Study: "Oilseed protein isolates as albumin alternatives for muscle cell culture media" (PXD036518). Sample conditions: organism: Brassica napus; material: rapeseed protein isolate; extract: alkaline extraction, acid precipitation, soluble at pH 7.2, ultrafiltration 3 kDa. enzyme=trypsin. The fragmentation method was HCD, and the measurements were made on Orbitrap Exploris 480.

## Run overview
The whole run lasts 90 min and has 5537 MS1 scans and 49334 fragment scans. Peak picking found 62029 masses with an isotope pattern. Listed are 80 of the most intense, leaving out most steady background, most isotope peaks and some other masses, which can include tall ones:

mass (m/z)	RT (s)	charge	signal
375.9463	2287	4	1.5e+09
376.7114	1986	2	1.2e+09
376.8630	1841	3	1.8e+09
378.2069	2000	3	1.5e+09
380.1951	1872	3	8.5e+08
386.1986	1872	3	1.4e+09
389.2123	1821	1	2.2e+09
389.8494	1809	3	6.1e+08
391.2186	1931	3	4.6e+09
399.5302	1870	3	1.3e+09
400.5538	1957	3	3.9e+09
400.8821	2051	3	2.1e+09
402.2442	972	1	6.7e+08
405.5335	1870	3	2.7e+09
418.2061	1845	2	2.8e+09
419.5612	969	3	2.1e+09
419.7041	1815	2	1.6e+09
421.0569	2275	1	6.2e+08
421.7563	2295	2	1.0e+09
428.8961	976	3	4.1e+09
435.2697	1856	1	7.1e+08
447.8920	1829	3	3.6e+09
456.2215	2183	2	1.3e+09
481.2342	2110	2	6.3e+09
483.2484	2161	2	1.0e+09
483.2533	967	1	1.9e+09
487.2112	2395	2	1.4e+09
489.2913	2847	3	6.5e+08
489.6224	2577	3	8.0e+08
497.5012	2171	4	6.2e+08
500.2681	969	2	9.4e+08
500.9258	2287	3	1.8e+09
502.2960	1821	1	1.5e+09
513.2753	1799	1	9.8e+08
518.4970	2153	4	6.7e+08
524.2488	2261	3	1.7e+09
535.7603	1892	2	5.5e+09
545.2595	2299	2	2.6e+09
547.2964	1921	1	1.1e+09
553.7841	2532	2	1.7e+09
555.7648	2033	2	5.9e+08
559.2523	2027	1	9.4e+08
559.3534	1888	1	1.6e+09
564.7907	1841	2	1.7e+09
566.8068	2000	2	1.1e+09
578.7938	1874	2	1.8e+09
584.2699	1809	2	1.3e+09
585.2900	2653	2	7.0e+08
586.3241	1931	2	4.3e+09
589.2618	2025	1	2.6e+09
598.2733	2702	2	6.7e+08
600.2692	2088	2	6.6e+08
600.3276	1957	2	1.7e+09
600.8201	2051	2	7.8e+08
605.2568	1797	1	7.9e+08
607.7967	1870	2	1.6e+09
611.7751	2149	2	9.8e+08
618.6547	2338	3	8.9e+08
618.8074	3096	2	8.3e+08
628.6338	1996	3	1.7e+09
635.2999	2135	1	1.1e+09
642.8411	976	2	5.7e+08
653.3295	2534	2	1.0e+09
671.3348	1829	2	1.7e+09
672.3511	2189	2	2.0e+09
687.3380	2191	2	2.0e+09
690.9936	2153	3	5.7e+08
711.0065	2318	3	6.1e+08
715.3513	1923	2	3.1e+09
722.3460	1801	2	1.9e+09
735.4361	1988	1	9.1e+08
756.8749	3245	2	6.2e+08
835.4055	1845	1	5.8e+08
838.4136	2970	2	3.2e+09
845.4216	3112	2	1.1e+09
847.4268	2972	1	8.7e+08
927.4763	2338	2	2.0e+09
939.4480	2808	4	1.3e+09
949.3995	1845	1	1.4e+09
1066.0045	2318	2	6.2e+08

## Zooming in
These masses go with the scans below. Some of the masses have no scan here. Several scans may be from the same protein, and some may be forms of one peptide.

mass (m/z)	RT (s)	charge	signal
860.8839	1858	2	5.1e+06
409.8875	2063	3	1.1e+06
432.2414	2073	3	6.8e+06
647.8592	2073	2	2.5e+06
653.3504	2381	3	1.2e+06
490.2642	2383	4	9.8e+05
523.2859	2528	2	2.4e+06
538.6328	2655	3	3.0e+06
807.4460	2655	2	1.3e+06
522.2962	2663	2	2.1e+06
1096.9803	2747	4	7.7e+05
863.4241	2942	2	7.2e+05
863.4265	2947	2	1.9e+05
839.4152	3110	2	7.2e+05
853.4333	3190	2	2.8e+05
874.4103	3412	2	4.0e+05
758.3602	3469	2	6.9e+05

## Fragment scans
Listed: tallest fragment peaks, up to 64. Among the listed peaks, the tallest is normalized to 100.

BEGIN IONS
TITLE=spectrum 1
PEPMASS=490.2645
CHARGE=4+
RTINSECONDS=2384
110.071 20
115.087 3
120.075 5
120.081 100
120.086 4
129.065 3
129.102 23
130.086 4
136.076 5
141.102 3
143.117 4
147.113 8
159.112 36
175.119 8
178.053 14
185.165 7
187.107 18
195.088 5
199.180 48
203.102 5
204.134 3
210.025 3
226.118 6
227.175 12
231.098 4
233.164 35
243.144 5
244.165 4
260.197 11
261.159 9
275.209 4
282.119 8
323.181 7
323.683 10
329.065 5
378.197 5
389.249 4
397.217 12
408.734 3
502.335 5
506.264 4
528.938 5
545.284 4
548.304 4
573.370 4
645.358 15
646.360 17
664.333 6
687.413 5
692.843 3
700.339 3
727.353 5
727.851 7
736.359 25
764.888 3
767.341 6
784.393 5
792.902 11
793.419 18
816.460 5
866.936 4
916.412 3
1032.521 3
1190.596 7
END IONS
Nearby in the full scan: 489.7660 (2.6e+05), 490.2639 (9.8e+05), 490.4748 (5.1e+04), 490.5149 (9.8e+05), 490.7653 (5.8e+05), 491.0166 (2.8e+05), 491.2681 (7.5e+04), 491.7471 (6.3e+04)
Identified fragments: {"147.113": "y1 +K", "275.209": "y2 +K", "389.249": "y3 +N", "502.335": "y4 +L", "573.370": "y5 +A", "687.413": "y6 +N", "816.460": "y7 +E", "408.734": "y7(2+)", "1032.521": "y9 +SE", "1190.596": "y11 +GT", "664.333": "y12(2+) +H", "692.843": "y13(2+) +G", "736.359": "y14(2+) +S", "792.902": "y15(2+) +L", "528.938": "y15(3+)", "227.175": "b2 +LL", "129.102": "y1-H2O", "130.086": "y1-NH3", "727.353": "y14-H2O(2+)", "727.851": "y14-NH3(2+)", "784.393": "y15-NH3(2+)", "199.180": "a2", "195.088": "int GH", "233.164": "int LF-CO", "243.144": "int NK", "261.159": "int LF", "282.119": "int SGH", "110.071": "imm(H)", "120.081": "imm(F)"}
Ranking:
* LLFLSGHGTSEENALNKK: 99%
From: a variant or close relative of BnaA02g11570D protein (BnaA02g11570D, A0A078FVB8)

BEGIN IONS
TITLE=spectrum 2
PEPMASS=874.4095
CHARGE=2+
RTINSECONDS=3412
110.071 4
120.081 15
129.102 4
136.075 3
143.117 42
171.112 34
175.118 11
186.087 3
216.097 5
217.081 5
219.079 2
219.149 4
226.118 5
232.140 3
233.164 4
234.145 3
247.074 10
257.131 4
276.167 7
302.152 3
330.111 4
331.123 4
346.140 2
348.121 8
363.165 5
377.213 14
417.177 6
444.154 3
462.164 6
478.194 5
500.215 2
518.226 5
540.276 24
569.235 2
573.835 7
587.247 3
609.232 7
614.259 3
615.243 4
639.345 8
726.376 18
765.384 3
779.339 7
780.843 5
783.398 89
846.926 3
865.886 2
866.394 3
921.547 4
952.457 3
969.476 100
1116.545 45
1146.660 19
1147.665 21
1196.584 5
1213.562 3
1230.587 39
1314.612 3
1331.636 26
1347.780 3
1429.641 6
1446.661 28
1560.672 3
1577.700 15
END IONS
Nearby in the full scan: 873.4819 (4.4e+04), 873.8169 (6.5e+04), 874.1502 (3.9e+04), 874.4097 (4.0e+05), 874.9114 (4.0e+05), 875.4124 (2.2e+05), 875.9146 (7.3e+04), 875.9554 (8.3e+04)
Identified fragments: {"175.118": "y1 +R", "276.167": "y2 +T", "377.213": "y3 +T", "540.276": "y4 +Y", "639.345": "y5 +V", "726.376": "y6 +S", "783.398": "y7 +G", "969.476": "y8 +W", "1116.545": "y9 +F", "1230.587": "y10 +N", "1331.636": "y11 +T", "1446.661": "y12 +D", "1577.700": "y13 +M", "171.112": "b2 +AV", "302.152": "b3 +M", "417.177": "b4 +D", "518.226": "b5 +T", "779.339": "b7 +NF", "765.384": "y7-H2O", "952.457": "y8-NH3", "1213.562": "y10-NH3", "1314.612": "y11-NH3", "1429.641": "y12-NH3", "1560.672": "y13-NH3", "780.843": "y13-NH3(2+)", "500.215": "b5-H2O", "614.259": "b6-H2O", "615.243": "b6-NH3", "143.117": "a2", "865.886": "precursor-NH3(2+)", "216.097": "int TN", "217.081": "int DT", "219.079": "int MD-CO", "247.074": "int MD", "330.111": "int MDT-H2O", "331.123": "int DTN", "346.140": "int VMD", "348.121": "int MDT", "363.165": "int TNF", "462.164": "int MDTN", "478.194": "int DTNF", "120.081": "imm(F)", "136.075": "imm(Y)", "866.394": "precursor-NH3(2+) isotope"}
Ranking:
* AVMDTNFWGSVYTTR: 99%
From: a variant or close relative of BnaA02g11570D protein (BnaA02g11570D, A0A078FVB8)

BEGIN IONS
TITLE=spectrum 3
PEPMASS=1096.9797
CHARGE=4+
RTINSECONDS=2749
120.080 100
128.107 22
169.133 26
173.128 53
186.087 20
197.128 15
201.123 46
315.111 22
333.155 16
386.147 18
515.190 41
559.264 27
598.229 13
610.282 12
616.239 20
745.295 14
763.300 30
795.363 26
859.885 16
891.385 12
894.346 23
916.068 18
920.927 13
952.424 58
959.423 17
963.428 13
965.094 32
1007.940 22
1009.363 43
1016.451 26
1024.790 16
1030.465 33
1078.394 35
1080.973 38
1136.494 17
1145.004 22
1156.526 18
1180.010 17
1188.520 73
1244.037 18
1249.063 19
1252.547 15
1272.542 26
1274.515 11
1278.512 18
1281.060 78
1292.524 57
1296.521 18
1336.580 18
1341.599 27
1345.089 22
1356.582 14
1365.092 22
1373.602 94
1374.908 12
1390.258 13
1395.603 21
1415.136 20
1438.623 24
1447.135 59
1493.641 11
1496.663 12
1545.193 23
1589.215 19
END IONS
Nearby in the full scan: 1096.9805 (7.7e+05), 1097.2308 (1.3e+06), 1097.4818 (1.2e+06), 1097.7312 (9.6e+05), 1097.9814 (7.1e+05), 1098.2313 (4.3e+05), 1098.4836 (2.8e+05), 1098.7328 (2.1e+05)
Identified fragments: {"559.264": "y4", "610.282": "y10(2+)", "795.363": "y14(2+)", "859.885": "y15(2+) +E", "952.424": "y17(2+) +GQ", "1016.451": "y18(2+) +Q", "1080.973": "y19(2+) +E", "1145.004": "y20(2+) +Q", "1188.520": "y21(2+) +S", "1252.547": "y22(2+) +Q", "1281.060": "y23(2+) +G", "1345.089": "y24(2+) +Q", "1373.602": "y25(2+) +G", "916.068": "y25(3+)", "1447.135": "y26(2+) +F", "965.094": "y26(3+)", "1496.663": "y27(2+) +V", "1545.193": "y28(2+) +P", "1030.465": "y28(3+)", "1395.603": "y38(3+)", "201.123": "b2 +VT", "963.428": "b9", "1296.521": "b12 +MDS", "1007.940": "y18-NH3(2+)", "1136.494": "y20-NH3(2+)", "1156.526": "y21-CH4SO(2+)", "1180.010": "y21-NH3(2+)", "1244.037": "y22-NH3(2+)", "1249.063": "y23-CH4SO(2+)", "1272.542": "y23-NH3(2+)", "1336.580": "y24-NH3(2+)", "1341.599": "y25-CH4SO(2+)", "1365.092": "y25-NH3(2+)", "1415.136": "y26-CH4SO(2+)", "1438.623": "y26-NH3(2+)", "1278.512": "b12-H2O", "173.128": "a2", "169.133": "int PV-CO", "186.087": "int GQ", "197.128": "int PV", "315.111": "int PGC(cam)", "333.155": "int FGQ", "386.147": "int PGC(cam)A", "515.190": "int PGC(cam)AE", "616.239": "int PGC(cam)AET", "120.080": "imm(F)"}
Ranking:
* VTPGC(cam)AETFMDSPVFGQGQSQEQGQEGQGQGQGFRDM(ox)HQK: 90%
From: 11S globulin (DARMORV10_A10P02410.1, A0A817AT64)

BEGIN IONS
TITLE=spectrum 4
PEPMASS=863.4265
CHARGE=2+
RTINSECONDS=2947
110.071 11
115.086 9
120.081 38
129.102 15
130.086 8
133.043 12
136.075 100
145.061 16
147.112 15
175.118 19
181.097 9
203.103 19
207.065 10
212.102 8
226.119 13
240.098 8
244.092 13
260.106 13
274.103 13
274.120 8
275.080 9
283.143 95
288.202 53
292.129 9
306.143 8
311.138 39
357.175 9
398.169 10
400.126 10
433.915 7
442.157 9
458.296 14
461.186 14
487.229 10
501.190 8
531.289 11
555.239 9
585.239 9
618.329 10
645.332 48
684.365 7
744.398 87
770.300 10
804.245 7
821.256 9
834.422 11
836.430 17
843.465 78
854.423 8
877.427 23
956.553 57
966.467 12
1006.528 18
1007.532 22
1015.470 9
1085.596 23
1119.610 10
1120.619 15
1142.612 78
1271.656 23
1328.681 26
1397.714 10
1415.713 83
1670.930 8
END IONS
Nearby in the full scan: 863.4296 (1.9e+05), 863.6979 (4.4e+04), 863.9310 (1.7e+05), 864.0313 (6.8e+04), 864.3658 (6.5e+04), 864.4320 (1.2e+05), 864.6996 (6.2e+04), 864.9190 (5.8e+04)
Identified fragments: {"175.118": "y1 +R", "288.202": "y2 +I", "531.289": "y4 +QD", "645.332": "y5 +N", "744.398": "y6 +V", "843.465": "y7 +V", "956.553": "y8 +L", "1085.596": "y9 +E", "1142.612": "y10 +G", "1271.656": "y11 +E", "1328.681": "y12 +G", "1415.713": "y13 +S", "311.138": "b2 +YF", "398.169": "b3 +S", "770.300": "b7", "1397.714": "y13-H2O", "283.143": "a2", "854.423": "precursor-H2O(2+)", "145.061": "int SG", "244.092": "int QD", "274.103": "int SGE", "274.120": "int FSG-H2O", "292.129": "int FSG", "357.175": "int QDI", "120.081": "imm(F)", "136.075": "imm(Y)"}
Ranking:
* YFSGEGELVVNQDIR: 99%
From: a variant or close relative of BnaA02g11570D protein (BnaA02g11570D, A0A078FVB8)

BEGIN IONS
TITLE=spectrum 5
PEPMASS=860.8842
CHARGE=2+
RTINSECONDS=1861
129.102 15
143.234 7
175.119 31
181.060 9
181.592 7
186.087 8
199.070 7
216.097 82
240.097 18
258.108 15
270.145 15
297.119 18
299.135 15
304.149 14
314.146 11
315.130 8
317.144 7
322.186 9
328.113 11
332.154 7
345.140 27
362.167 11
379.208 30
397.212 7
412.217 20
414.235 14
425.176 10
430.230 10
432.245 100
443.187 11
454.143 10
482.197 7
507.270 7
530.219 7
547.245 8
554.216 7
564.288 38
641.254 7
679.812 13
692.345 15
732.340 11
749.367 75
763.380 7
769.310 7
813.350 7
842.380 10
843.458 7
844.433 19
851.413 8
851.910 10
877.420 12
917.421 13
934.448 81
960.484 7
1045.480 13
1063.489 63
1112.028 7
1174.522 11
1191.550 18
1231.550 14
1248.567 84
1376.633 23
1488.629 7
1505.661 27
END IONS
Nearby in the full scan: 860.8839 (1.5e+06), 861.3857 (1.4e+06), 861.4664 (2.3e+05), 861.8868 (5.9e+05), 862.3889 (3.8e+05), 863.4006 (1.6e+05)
Identified fragments: {"175.119": "y1 +R", "322.186": "y2 +F", "379.208": "y3 +G", "507.270": "y4 +Q", "564.288": "y5 +G", "692.345": "y6 +Q", "749.367": "y7 +G", "877.420": "y8 +Q", "934.448": "y9 +G", "1063.489": "y10 +E", "1191.550": "y11 +Q", "1248.567": "y12 +G", "1376.633": "y13 +Q", "1505.661": "y14 +E", "216.097": "b2 +SQ", "345.140": "b3 +E", "530.219": "b5 +QG", "732.340": "y7-NH3", "917.421": "y9-NH3", "1045.480": "y10-H2O", "1174.522": "y11-NH3", "1231.550": "y12-NH3", "679.812": "y13-H2O(2+)", "199.070": "b2-NH3", "328.113": "b3-NH3", "641.254": "b6-NH3", "769.310": "b7-H2O", "317.144": "a3", "186.087": "int QG", "240.097": "int QE-H2O", "258.108": "int QE", "297.119": "int EQG-H2O", "314.146": "int QGQ", "315.130": "int EQG", "443.187": "int QEQG"}
Ranking:
* SQEQGQEGQGQGQGFR: 99%
From: 11S globulin (DARMORV10_A10P02410.1, A0A817AT64)

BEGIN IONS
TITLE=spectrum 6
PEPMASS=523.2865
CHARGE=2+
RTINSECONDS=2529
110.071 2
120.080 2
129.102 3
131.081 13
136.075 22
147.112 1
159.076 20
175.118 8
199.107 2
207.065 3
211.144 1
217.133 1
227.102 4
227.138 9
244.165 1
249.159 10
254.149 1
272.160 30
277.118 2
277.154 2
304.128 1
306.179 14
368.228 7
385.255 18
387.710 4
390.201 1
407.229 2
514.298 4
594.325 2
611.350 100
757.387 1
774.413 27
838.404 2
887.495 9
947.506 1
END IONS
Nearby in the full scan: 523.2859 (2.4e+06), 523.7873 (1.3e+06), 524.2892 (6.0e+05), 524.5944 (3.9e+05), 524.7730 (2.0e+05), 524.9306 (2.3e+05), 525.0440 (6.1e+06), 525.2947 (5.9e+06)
Identified fragments: {"175.118": "y1 +R", "385.255": "y3 +PI", "514.298": "y4 +E", "611.350": "y5 +P", "306.179": "y5(2+)", "774.413": "y6 +Y", "387.710": "y6(2+)", "887.495": "y7 +L", "159.076": "b2 +SA", "272.160": "b3 +L", "368.228": "y3-NH3", "594.325": "y5-NH3", "757.387": "y6-NH3", "254.149": "b3-H2O", "131.081": "a2", "244.165": "a3", "199.107": "int PE-CO", "211.144": "int PI", "227.102": "int PE", "249.159": "int LY-CO", "277.154": "int LY", "136.075": "imm(Y)"}
Ranking:
* SALYPEPIR: 99%
From: a variant or close relative of BnaA02g11570D protein (BnaA02g11570D, A0A078FVB8)

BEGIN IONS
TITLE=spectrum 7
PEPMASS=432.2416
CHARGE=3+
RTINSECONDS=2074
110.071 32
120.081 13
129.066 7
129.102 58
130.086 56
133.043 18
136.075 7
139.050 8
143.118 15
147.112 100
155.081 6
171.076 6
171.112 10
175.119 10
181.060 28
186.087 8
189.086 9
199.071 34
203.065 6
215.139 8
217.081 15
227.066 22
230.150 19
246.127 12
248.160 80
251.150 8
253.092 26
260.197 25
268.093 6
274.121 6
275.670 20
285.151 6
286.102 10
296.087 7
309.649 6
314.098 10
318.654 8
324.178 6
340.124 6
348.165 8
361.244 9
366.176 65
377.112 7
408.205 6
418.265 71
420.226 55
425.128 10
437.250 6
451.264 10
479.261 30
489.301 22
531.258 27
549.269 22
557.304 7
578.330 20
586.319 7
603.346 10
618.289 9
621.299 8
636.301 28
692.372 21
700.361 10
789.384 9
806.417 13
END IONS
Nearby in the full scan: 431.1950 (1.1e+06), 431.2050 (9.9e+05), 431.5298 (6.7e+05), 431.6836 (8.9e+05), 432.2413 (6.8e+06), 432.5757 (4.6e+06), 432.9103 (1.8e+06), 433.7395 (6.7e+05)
Identified fragments: {"147.112": "y1 +K", "248.160": "y2 +T", "361.244": "y3 +I", "418.265": "y4 +G", "489.301": "y5 +A", "603.346": "y6 +N", "366.176": "b3 +LDH", "479.261": "b4 +L", "578.330": "b5 +V", "692.372": "b6 +N", "806.417": "b7 +N", "129.102": "y1-H2O", "130.086": "y1-NH3", "230.150": "y2-H2O", "586.319": "y6-NH3", "700.361": "y7-NH3", "348.165": "b3-H2O", "789.384": "b7-NH3", "451.264": "a4", "129.066": "int AG", "143.118": "int GI-CO", "171.112": "int GI", "186.087": "int NA", "215.139": "int IT", "251.150": "int HL", "253.092": "int DH", "110.071": "imm(H)"}
Ranking:
* LDHLVNNAGITK: 99%
From: a variant or close relative of BnaA02g11570D protein (BnaA02g11570D, A0A078FVB8)

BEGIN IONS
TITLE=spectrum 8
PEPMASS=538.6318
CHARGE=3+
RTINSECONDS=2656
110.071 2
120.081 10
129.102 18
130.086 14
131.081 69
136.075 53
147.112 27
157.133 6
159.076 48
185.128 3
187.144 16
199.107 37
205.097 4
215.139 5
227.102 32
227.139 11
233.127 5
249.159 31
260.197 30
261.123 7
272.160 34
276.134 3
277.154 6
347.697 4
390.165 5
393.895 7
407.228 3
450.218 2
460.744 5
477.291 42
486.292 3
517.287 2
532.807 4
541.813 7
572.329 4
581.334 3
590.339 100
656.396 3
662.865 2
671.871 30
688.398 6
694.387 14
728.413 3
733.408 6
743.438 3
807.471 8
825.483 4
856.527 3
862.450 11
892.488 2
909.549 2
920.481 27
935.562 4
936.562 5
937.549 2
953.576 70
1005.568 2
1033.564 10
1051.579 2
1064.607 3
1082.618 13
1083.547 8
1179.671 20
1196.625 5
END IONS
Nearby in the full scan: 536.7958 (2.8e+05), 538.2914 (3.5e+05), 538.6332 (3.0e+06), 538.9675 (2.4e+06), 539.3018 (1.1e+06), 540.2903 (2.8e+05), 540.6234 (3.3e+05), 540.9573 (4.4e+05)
Against scan 6, this peptide measures about 568.32 Da heavier. Recurring here: scan 6's b2 and b3. Shifted by that mass, divided by the ion's charge: that scan's y1 to 743.438 (y6 here), y3 to 953.576 (y8 here), y4 to 1082.618 (y9 here), y5 to 1179.671 (y10 here), y5(2+) to 590.339 (y10(2+) here).
Identified fragments: {"147.112": "y1 +K", "260.197": "y2 +I", "486.292": "y4 +PE", "743.438": "y6 +RT", "856.527": "y7 +I", "953.576": "y8 +P", "477.291": "y8(2+)", "1082.618": "y9 +E", "541.813": "y9(2+)", "1179.671": "y10 +P", "590.339": "y10(2+)", "671.871": "y11(2+) +Y", "728.413": "y12(2+) +L", "159.076": "b2 +SA", "272.160": "b3 +L", "129.102": "y1-H2O", "130.086": "y1-NH3", "935.562": "y8-H2O", "1064.607": "y9-H2O", "532.807": "y9-H2O(2+)", "581.334": "y10-H2O(2+)", "662.865": "y11-H2O(2+)", "131.081": "a2", "157.133": "int AL-CO", "185.128": "int AL", "199.107": "int TP", "227.102": "int PE", "233.127": "int YP-CO", "249.159": "int LY-CO", "261.123": "int YP", "277.154": "int LY", "390.165": "int YPE", "694.387": "int PEPIRT", "136.075": "imm(Y)", "936.562": "y8-H2O isotope"}
Ranking:
* SALYPEPIRTPEIK: 99%
From: a variant or close relative of BnaA02g11570D protein (BnaA02g11570D, A0A078FVB8)

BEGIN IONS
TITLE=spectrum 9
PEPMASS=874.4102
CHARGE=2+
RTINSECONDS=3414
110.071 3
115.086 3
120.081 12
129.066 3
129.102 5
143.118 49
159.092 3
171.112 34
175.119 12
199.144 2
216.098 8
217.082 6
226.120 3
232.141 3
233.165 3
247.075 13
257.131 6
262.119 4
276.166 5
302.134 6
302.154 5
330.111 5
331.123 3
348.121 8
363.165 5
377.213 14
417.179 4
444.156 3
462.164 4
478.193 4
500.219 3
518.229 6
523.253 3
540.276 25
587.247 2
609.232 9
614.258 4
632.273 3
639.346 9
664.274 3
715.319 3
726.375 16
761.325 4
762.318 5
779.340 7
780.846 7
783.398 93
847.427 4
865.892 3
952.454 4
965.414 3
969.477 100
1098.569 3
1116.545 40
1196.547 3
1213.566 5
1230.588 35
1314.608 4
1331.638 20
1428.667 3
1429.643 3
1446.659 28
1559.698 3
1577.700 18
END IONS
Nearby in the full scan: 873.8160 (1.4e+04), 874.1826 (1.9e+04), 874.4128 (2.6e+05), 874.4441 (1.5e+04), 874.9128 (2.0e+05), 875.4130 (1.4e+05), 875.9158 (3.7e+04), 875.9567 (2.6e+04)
The same precursor as scan 2 and at about the same time. Shared peaks include that scan's y6, y7, y8, y9, y10, y11, y12 and y13.
Identified fragments: {"175.119": "y1 +R", "276.166": "y2 +T", "377.213": "y3 +T", "540.276": "y4 +Y", "639.346": "y5 +V", "726.375": "y6 +S", "783.398": "y7 +G", "969.477": "y8 +W", "1116.545": "y9 +F", "1230.588": "y10 +N", "1331.638": "y11 +T", "1446.659": "y12 +D", "1577.700": "y13 +M", "171.112": "b2 +AV", "302.154": "b3 +M", "417.179": "b4 +D", "518.229": "b5 +T", "632.273": "b6 +N", "779.340": "b7 +F", "965.414": "b8 +W", "523.253": "y4-NH3", "952.454": "y8-NH3", "1213.566": "y10-NH3", "1314.608": "y11-NH3", "1429.643": "y12-NH3", "715.319": "y12-NH3(2+)", "1559.698": "y13-H2O", "780.846": "y13-NH3(2+)", "500.219": "b5-H2O", "614.258": "b6-H2O", "761.325": "b7-H2O", "762.318": "b7-NH3", "143.118": "a2", "865.892": "precursor-NH3(2+)", "216.098": "int TN", "217.082": "int DT", "247.075": "int MD", "262.119": "int NF", "330.111": "int MDT-H2O", "331.123": "int DTN", "348.121": "int MDT", "363.165": "int TNF", "462.164": "int MDTN", "478.193": "int DTNF", "120.081": "imm(F)", "159.092": "imm(W)"}
Ranking:
* AVMDTNFWGSVYTTR: 99%
From: a variant or close relative of BnaA02g11570D protein (BnaA02g11570D, A0A078FVB8)

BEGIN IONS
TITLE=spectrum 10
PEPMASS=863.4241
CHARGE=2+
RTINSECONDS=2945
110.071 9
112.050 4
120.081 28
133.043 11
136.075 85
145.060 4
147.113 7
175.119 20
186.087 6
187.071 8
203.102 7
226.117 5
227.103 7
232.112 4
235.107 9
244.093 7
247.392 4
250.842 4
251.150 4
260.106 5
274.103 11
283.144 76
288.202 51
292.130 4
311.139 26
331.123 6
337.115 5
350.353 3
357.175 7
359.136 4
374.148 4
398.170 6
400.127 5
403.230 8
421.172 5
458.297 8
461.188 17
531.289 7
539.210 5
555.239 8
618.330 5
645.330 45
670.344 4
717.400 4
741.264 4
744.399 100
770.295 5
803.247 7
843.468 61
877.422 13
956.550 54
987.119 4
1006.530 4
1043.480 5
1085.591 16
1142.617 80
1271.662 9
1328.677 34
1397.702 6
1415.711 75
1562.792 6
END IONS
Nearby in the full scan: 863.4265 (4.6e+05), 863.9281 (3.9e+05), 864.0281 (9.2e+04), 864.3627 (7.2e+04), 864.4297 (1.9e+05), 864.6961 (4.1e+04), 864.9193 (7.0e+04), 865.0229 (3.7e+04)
Same precursor as scan 4 and at about the same time. The peaks in common include that scan's y6, y7, y8, y9, y10, y11, y12 and y13.
Identified fragments: {"175.119": "y1 +R", "288.202": "y2 +I", "403.230": "y3 +D", "531.289": "y4 +Q", "645.330": "y5 +N", "744.399": "y6 +V", "843.468": "y7 +V", "956.550": "y8 +L", "1085.591": "y9 +E", "1142.617": "y10 +G", "1271.662": "y11 +E", "1328.677": "y12 +G", "1415.711": "y13 +S", "1562.792": "y14 +F", "311.139": "b2 +YF", "398.170": "b3 +S", "770.295": "b7", "1397.702": "y13-H2O", "283.144": "a2", "145.060": "int SG", "187.071": "int GE", "235.107": "int FS", "244.093": "int QD", "274.103": "int SGE", "292.130": "int FSG", "331.123": "int SGEG", "357.175": "int QDI", "421.172": "int FSGE", "120.081": "imm(F)", "136.075": "imm(Y)"}
Ranking:
* YFSGEGELVVNQDIR: 99%
From: a variant or close relative of BnaA02g11570D protein (BnaA02g11570D, A0A078FVB8)

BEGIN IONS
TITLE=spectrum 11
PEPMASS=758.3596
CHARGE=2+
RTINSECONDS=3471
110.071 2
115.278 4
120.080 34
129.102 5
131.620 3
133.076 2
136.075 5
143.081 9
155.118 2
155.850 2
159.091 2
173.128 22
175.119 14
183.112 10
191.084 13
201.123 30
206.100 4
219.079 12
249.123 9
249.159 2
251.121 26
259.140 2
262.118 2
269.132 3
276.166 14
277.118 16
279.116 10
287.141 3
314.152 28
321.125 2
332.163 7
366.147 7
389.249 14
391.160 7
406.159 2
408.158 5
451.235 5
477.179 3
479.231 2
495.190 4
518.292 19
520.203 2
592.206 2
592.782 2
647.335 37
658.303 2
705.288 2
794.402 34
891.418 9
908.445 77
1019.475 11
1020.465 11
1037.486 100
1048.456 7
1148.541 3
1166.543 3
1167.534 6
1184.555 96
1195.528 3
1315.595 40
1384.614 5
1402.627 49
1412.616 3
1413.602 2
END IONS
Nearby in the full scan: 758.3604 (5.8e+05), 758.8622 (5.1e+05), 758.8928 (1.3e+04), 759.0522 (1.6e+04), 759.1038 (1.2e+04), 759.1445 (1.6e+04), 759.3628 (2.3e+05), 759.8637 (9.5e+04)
Identified fragments: {"175.119": "y1 +R", "276.166": "y2 +T", "389.249": "y3 +I", "518.292": "y4 +E", "647.335": "y5 +E", "794.402": "y6 +F", "908.445": "y7 +N", "1037.486": "y8 +E", "1184.555": "y9 +F", "592.782": "y9(2+)", "1315.595": "y10 +M", "658.303": "y10(2+)", "1402.627": "y11 +S", "201.123": "b2 +IS", "332.163": "b3 +M", "479.231": "b4 +F", "259.140": "y2-NH3", "891.418": "y7-NH3", "1019.475": "y8-H2O", "1020.465": "y8-NH3", "1166.543": "y9-H2O", "1167.534": "y9-NH3", "1384.614": "y11-H2O", "183.112": "b2-H2O", "314.152": "b3-H2O", "705.288": "b6-NH3", "173.128": "a2", "451.235": "a4", "191.084": "int SM-CO", "219.079": "int SM", "249.123": "int FE-CO", "251.121": "int MF-CO", "262.118": "int NF", "277.118": "int FE", "279.116": "int MF", "366.147": "int SMF", "391.160": "int FEN", "406.159": "int FEE", "408.158": "int MFE", "495.190": "int SMFE", "520.203": "int ENFE", "120.080": "imm(F)"}
Ranking:
* ISMFENFEEITR: 99%
From: a variant or close relative of BnaA02g11570D protein (BnaA02g11570D, A0A078FVB8)

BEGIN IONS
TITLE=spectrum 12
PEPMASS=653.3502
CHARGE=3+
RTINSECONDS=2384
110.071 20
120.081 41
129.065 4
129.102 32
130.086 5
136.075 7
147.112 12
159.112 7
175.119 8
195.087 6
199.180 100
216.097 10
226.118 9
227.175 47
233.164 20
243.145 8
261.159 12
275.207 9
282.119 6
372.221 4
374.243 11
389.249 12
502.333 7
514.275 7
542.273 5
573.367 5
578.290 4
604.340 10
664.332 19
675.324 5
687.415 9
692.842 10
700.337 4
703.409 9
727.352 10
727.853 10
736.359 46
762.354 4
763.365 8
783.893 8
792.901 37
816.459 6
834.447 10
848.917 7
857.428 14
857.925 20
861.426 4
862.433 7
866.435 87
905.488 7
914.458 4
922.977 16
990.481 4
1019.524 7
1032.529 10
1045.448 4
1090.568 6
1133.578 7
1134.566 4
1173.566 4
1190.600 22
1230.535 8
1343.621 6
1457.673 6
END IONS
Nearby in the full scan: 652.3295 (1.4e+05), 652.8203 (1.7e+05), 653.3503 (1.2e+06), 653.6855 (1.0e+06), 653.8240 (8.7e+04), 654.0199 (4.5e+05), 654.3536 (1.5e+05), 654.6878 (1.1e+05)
Same neutral mass as scan 1, in a different charge state and at about the same time. The peaks in common include that scan's y6, y7, y9, y11, y12(2+), y13(2+), y14(2+) and y15(2+).
Identified fragments: {"147.112": "y1 +K", "275.207": "y2 +K", "389.249": "y3 +N", "502.333": "y4 +L", "573.367": "y5 +A", "687.415": "y6 +N", "816.459": "y7 +E", "1032.529": "y9 +SE", "1133.578": "y10 +T", "1190.600": "y11 +G", "664.332": "y12(2+) +H", "692.842": "y13(2+) +G", "736.359": "y14(2+) +S", "792.901": "y15(2+) +L", "866.435": "y16(2+) +F", "922.977": "y17(2+) +L", "227.175": "b2 +LL", "374.243": "b3 +F", "129.102": "y1-H2O", "130.086": "y1-NH3", "372.221": "y3-NH3", "1173.566": "y11-NH3", "727.352": "y14-H2O(2+)", "783.893": "y15-H2O(2+)", "857.428": "y16-H2O(2+)", "857.925": "y16-NH3(2+)", "914.458": "y17-NH3(2+)", "199.180": "a2", "195.087": "int GH", "233.164": "int LF-CO", "243.145": "int NK", "261.159": "int LF", "282.119": "int SGH", "110.071": "imm(H)", "120.081": "imm(F)", "727.853": "y14-H2O(2+) isotope"}
Ranking:
* LLFLSGHGTSEENALNKK: 99%
From: a variant or close relative of BnaA02g11570D protein (BnaA02g11570D, A0A078FVB8)
Further peaks fit a co-eluting peptide: TNANAMVSTLAGR (2+), giving y1 175.119, b2 216.097, y6 604.340, y7 703.409, y8 834.447, y9 905.488, y10 1019.524, y11 1090.568

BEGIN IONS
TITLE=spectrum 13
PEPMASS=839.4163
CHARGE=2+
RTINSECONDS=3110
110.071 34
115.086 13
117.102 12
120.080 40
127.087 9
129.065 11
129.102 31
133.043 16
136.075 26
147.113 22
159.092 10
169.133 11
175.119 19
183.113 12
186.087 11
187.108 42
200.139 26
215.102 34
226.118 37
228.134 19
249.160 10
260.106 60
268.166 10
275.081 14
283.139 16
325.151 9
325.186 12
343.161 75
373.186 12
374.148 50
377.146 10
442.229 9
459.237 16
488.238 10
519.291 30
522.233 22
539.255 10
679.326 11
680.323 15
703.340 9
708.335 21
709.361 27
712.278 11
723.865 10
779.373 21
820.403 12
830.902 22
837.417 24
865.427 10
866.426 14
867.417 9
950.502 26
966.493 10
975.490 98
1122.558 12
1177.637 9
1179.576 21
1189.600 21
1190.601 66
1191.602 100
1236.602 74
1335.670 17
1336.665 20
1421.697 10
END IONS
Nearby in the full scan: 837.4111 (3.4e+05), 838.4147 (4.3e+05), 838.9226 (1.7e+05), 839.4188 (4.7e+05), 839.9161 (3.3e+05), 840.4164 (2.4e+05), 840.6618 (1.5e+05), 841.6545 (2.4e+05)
Identified fragments: {"147.113": "y1 +K", "522.233": "y5", "708.335": "y7 +SV", "779.373": "y8 +A", "975.490": "y10 +PV", "1122.558": "y11 +F", "1179.576": "y12 +G", "1236.602": "y13 +G", "1335.670": "y14 +V", "215.102": "b2 +DV", "343.161": "b3 +Q", "442.229": "b4 +V", "703.340": "b7 +GGF", "129.102": "y1-H2O", "200.139": "y2-H2O", "325.151": "b3-H2O", "187.108": "a2", "830.902": "precursor-NH3(2+)", "268.166": "int PVA", "120.080": "imm(F)", "133.043": "imm(C(cam))", "1336.665": "y14 isotope"}
Ranking:
* DVQVGGFPVASVSGC(cam)AK: 99%
From: a variant or close relative of BnaA02g11570D protein (BnaA02g11570D, A0A078FVB8)
Further peaks fit a co-eluting peptide: VC(cam)NIPQVSVC(cam)PFQK (2+), giving b2 260.106, b3 374.148, y4 519.291, y5 679.326, y7 865.427, y10 1189.600

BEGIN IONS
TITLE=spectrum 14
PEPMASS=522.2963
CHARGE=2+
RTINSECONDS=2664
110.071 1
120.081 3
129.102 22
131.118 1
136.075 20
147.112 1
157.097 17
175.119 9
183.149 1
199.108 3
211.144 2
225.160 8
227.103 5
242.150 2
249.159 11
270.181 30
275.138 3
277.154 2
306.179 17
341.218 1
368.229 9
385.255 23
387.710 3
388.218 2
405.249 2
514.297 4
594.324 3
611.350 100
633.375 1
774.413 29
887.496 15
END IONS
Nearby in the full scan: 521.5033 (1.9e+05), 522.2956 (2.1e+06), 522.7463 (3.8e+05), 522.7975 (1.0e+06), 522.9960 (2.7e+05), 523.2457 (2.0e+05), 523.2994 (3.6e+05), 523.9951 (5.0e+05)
Identified fragments: {"175.119": "y1 +R", "385.255": "y3 +PI", "514.297": "y4 +E", "611.350": "y5 +P", "306.179": "y5(2+)", "774.413": "y6 +Y", "387.710": "y6(2+)", "887.496": "y7 +L", "157.097": "b2 +GV", "270.181": "b3 +L", "368.229": "y3-NH3", "594.324": "y5-NH3", "129.102": "a2", "183.149": "int PI-CO", "199.108": "int PE-CO", "211.144": "int PI", "227.103": "int PE", "249.159": "int LY-CO", "277.154": "int LY", "136.075": "imm(Y)"}
Ranking:
* GVLYPEPIR: 99%
From: a variant or close relative of BnaA02g11570D protein (BnaA02g11570D, A0A078FVB8)

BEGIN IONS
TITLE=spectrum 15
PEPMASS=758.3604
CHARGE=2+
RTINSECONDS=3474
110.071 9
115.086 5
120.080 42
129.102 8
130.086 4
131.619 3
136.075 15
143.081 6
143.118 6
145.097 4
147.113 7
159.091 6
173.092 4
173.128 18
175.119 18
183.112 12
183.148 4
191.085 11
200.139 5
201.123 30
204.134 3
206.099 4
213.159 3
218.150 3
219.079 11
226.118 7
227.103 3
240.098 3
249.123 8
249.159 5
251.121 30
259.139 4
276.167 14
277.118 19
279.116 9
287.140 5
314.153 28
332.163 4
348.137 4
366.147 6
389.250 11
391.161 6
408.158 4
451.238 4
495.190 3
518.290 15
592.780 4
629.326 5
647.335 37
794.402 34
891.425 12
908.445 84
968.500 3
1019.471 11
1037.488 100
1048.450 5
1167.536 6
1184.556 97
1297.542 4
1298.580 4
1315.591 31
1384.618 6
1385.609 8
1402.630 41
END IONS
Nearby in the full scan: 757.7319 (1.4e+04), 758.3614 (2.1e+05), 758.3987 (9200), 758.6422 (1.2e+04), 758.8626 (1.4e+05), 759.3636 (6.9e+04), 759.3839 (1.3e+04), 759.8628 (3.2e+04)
Same precursor as scan 11 and at about the same time. Recurring here: scan 11's y5, y6, y7, y8, y9, y9(2+), y10 and y11.
Identified fragments: {"175.119": "y1 +R", "276.167": "y2 +T", "389.250": "y3 +I", "518.290": "y4 +E", "647.335": "y5 +E", "794.402": "y6 +F", "908.445": "y7 +N", "1037.488": "y8 +E", "1184.556": "y9 +F", "592.780": "y9(2+)", "1315.591": "y10 +M", "1402.630": "y11 +S", "201.123": "b2 +IS", "332.163": "b3 +M", "259.139": "y2-NH3", "629.326": "y5-H2O", "891.425": "y7-NH3", "1019.471": "y8-H2O", "1167.536": "y9-NH3", "1298.580": "y10-NH3", "1384.618": "y11-H2O", "1385.609": "y11-NH3", "183.112": "b2-H2O", "314.153": "b3-H2O", "173.128": "a2", "191.085": "int SM-CO", "219.079": "int SM", "249.123": "int FE-CO", "251.121": "int MF-CO", "277.118": "int FE", "279.116": "int MF", "348.137": "int SMF-H2O", "366.147": "int SMF", "391.161": "int FEN", "408.158": "int MFE", "495.190": "int SMFE", "120.080": "imm(F)"}
Ranking:
* ISMFENFEEITR: 99%
From: a variant or close relative of BnaA02g11570D protein (BnaA02g11570D, A0A078FVB8)

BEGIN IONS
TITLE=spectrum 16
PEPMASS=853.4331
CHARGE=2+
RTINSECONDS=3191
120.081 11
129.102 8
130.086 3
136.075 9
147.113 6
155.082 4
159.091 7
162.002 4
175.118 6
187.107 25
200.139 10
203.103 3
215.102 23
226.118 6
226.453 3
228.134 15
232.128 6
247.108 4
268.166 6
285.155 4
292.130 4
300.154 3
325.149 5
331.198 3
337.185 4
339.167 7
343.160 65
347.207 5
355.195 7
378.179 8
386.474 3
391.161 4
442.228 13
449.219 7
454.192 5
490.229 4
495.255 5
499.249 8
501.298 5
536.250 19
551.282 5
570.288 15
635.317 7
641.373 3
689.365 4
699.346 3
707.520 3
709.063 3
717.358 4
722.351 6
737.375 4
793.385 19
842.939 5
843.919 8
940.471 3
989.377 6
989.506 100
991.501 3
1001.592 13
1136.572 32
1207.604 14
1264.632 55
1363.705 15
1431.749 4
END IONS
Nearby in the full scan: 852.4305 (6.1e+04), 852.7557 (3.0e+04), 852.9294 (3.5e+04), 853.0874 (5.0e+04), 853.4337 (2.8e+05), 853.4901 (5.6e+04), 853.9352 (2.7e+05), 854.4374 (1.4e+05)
Identified fragments: {"147.113": "y1 +K", "378.179": "y3 +C(cam)A", "449.219": "y4 +A", "536.250": "y5 +S", "635.317": "y6 +V", "722.351": "y7 +S", "793.385": "y8 +A", "989.506": "y10 +PV", "495.255": "y10(2+)", "1136.572": "y11 +F", "1207.604": "y12 +A", "1264.632": "y13 +G", "1363.705": "y14 +V", "215.102": "b2 +DV", "343.160": "b3 +Q", "442.228": "b4 +V", "499.249": "b5 +G", "570.288": "b6 +A", "717.358": "b7 +F", "129.102": "y1-H2O", "130.086": "y1-NH3", "200.139": "y2-H2O", "737.375": "y15-H2O(2+)", "325.149": "b3-H2O", "699.346": "b7-H2O", "187.107": "a2", "689.365": "a7", "228.134": "int VQ", "268.166": "int PVA", "285.155": "int QVG", "355.195": "int PVAS", "120.081": "imm(F)"}
Ranking:
* DVQVGAFPVASVSAC(cam)AK: 99%
From: a variant or close relative of BnaA02g11570D protein (BnaA02g11570D, A0A078FVB8)

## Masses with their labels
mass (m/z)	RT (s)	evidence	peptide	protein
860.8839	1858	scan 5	SQEQGQEGQGQGQGFR	11S globulin (A0A817AT64)
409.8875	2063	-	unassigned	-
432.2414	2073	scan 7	LDHLVNNAGITK	a variant or close relative of BnaA02g11570D protein (A0A078FVB8)
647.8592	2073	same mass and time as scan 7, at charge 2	LDHLVNNAGITK	a variant or close relative of BnaA02g11570D protein (A0A078FVB8)
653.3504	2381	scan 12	LLFLSGHGTSEENALNKK	a variant or close relative of BnaA02g11570D protein (A0A078FVB8)
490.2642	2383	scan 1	LLFLSGHGTSEENALNKK	a variant or close relative of BnaA02g11570D protein (A0A078FVB8)
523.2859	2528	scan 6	SALYPEPIR	a variant or close relative of BnaA02g11570D protein (A0A078FVB8)
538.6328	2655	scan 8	SALYPEPIRTPEIK	a variant or close relative of BnaA02g11570D protein (A0A078FVB8)
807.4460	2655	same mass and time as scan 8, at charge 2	SALYPEPIRTPEIK	a variant or close relative of BnaA02g11570D protein (A0A078FVB8)
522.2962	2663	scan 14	GVLYPEPIR	a variant or close relative of BnaA02g11570D protein (A0A078FVB8)
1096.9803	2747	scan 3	VTPGC(cam)AETFMDSPVFGQGQSQEQGQEGQGQGQGFRDM(ox)HQK	11S globulin (A0A817AT64)
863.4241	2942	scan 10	YFSGEGELVVNQDIR	a variant or close relative of BnaA02g11570D protein (A0A078FVB8)
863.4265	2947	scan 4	YFSGEGELVVNQDIR	a variant or close relative of BnaA02g11570D protein (A0A078FVB8)
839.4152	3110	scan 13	DVQVGGFPVASVSGC(cam)AK	a variant or close relative of BnaA02g11570D protein (A0A078FVB8)
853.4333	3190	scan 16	DVQVGAFPVASVSAC(cam)AK	a variant or close relative of BnaA02g11570D protein (A0A078FVB8)
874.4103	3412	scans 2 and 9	AVMDTNFWGSVYTTR	a variant or close relative of BnaA02g11570D protein (A0A078FVB8)
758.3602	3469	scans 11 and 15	ISMFENFEEITR	a variant or close relative of BnaA02g11570D protein (A0A078FVB8)

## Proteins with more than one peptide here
- Scans 1, 2, 4, 6, 7, 8, 9, 10, 11, 12, 13, 14, 15 and 16: 10 peptides of BnaA02g11570D protein (BnaA02g11570D, A0A078FVB8) or of its close relatives.
- Scans 3 and 5: 2 peptides of 11S globulin (DARMORV10_A10P02410.1, A0A817AT64). These scans cover residues 115-154 of its 478 residues.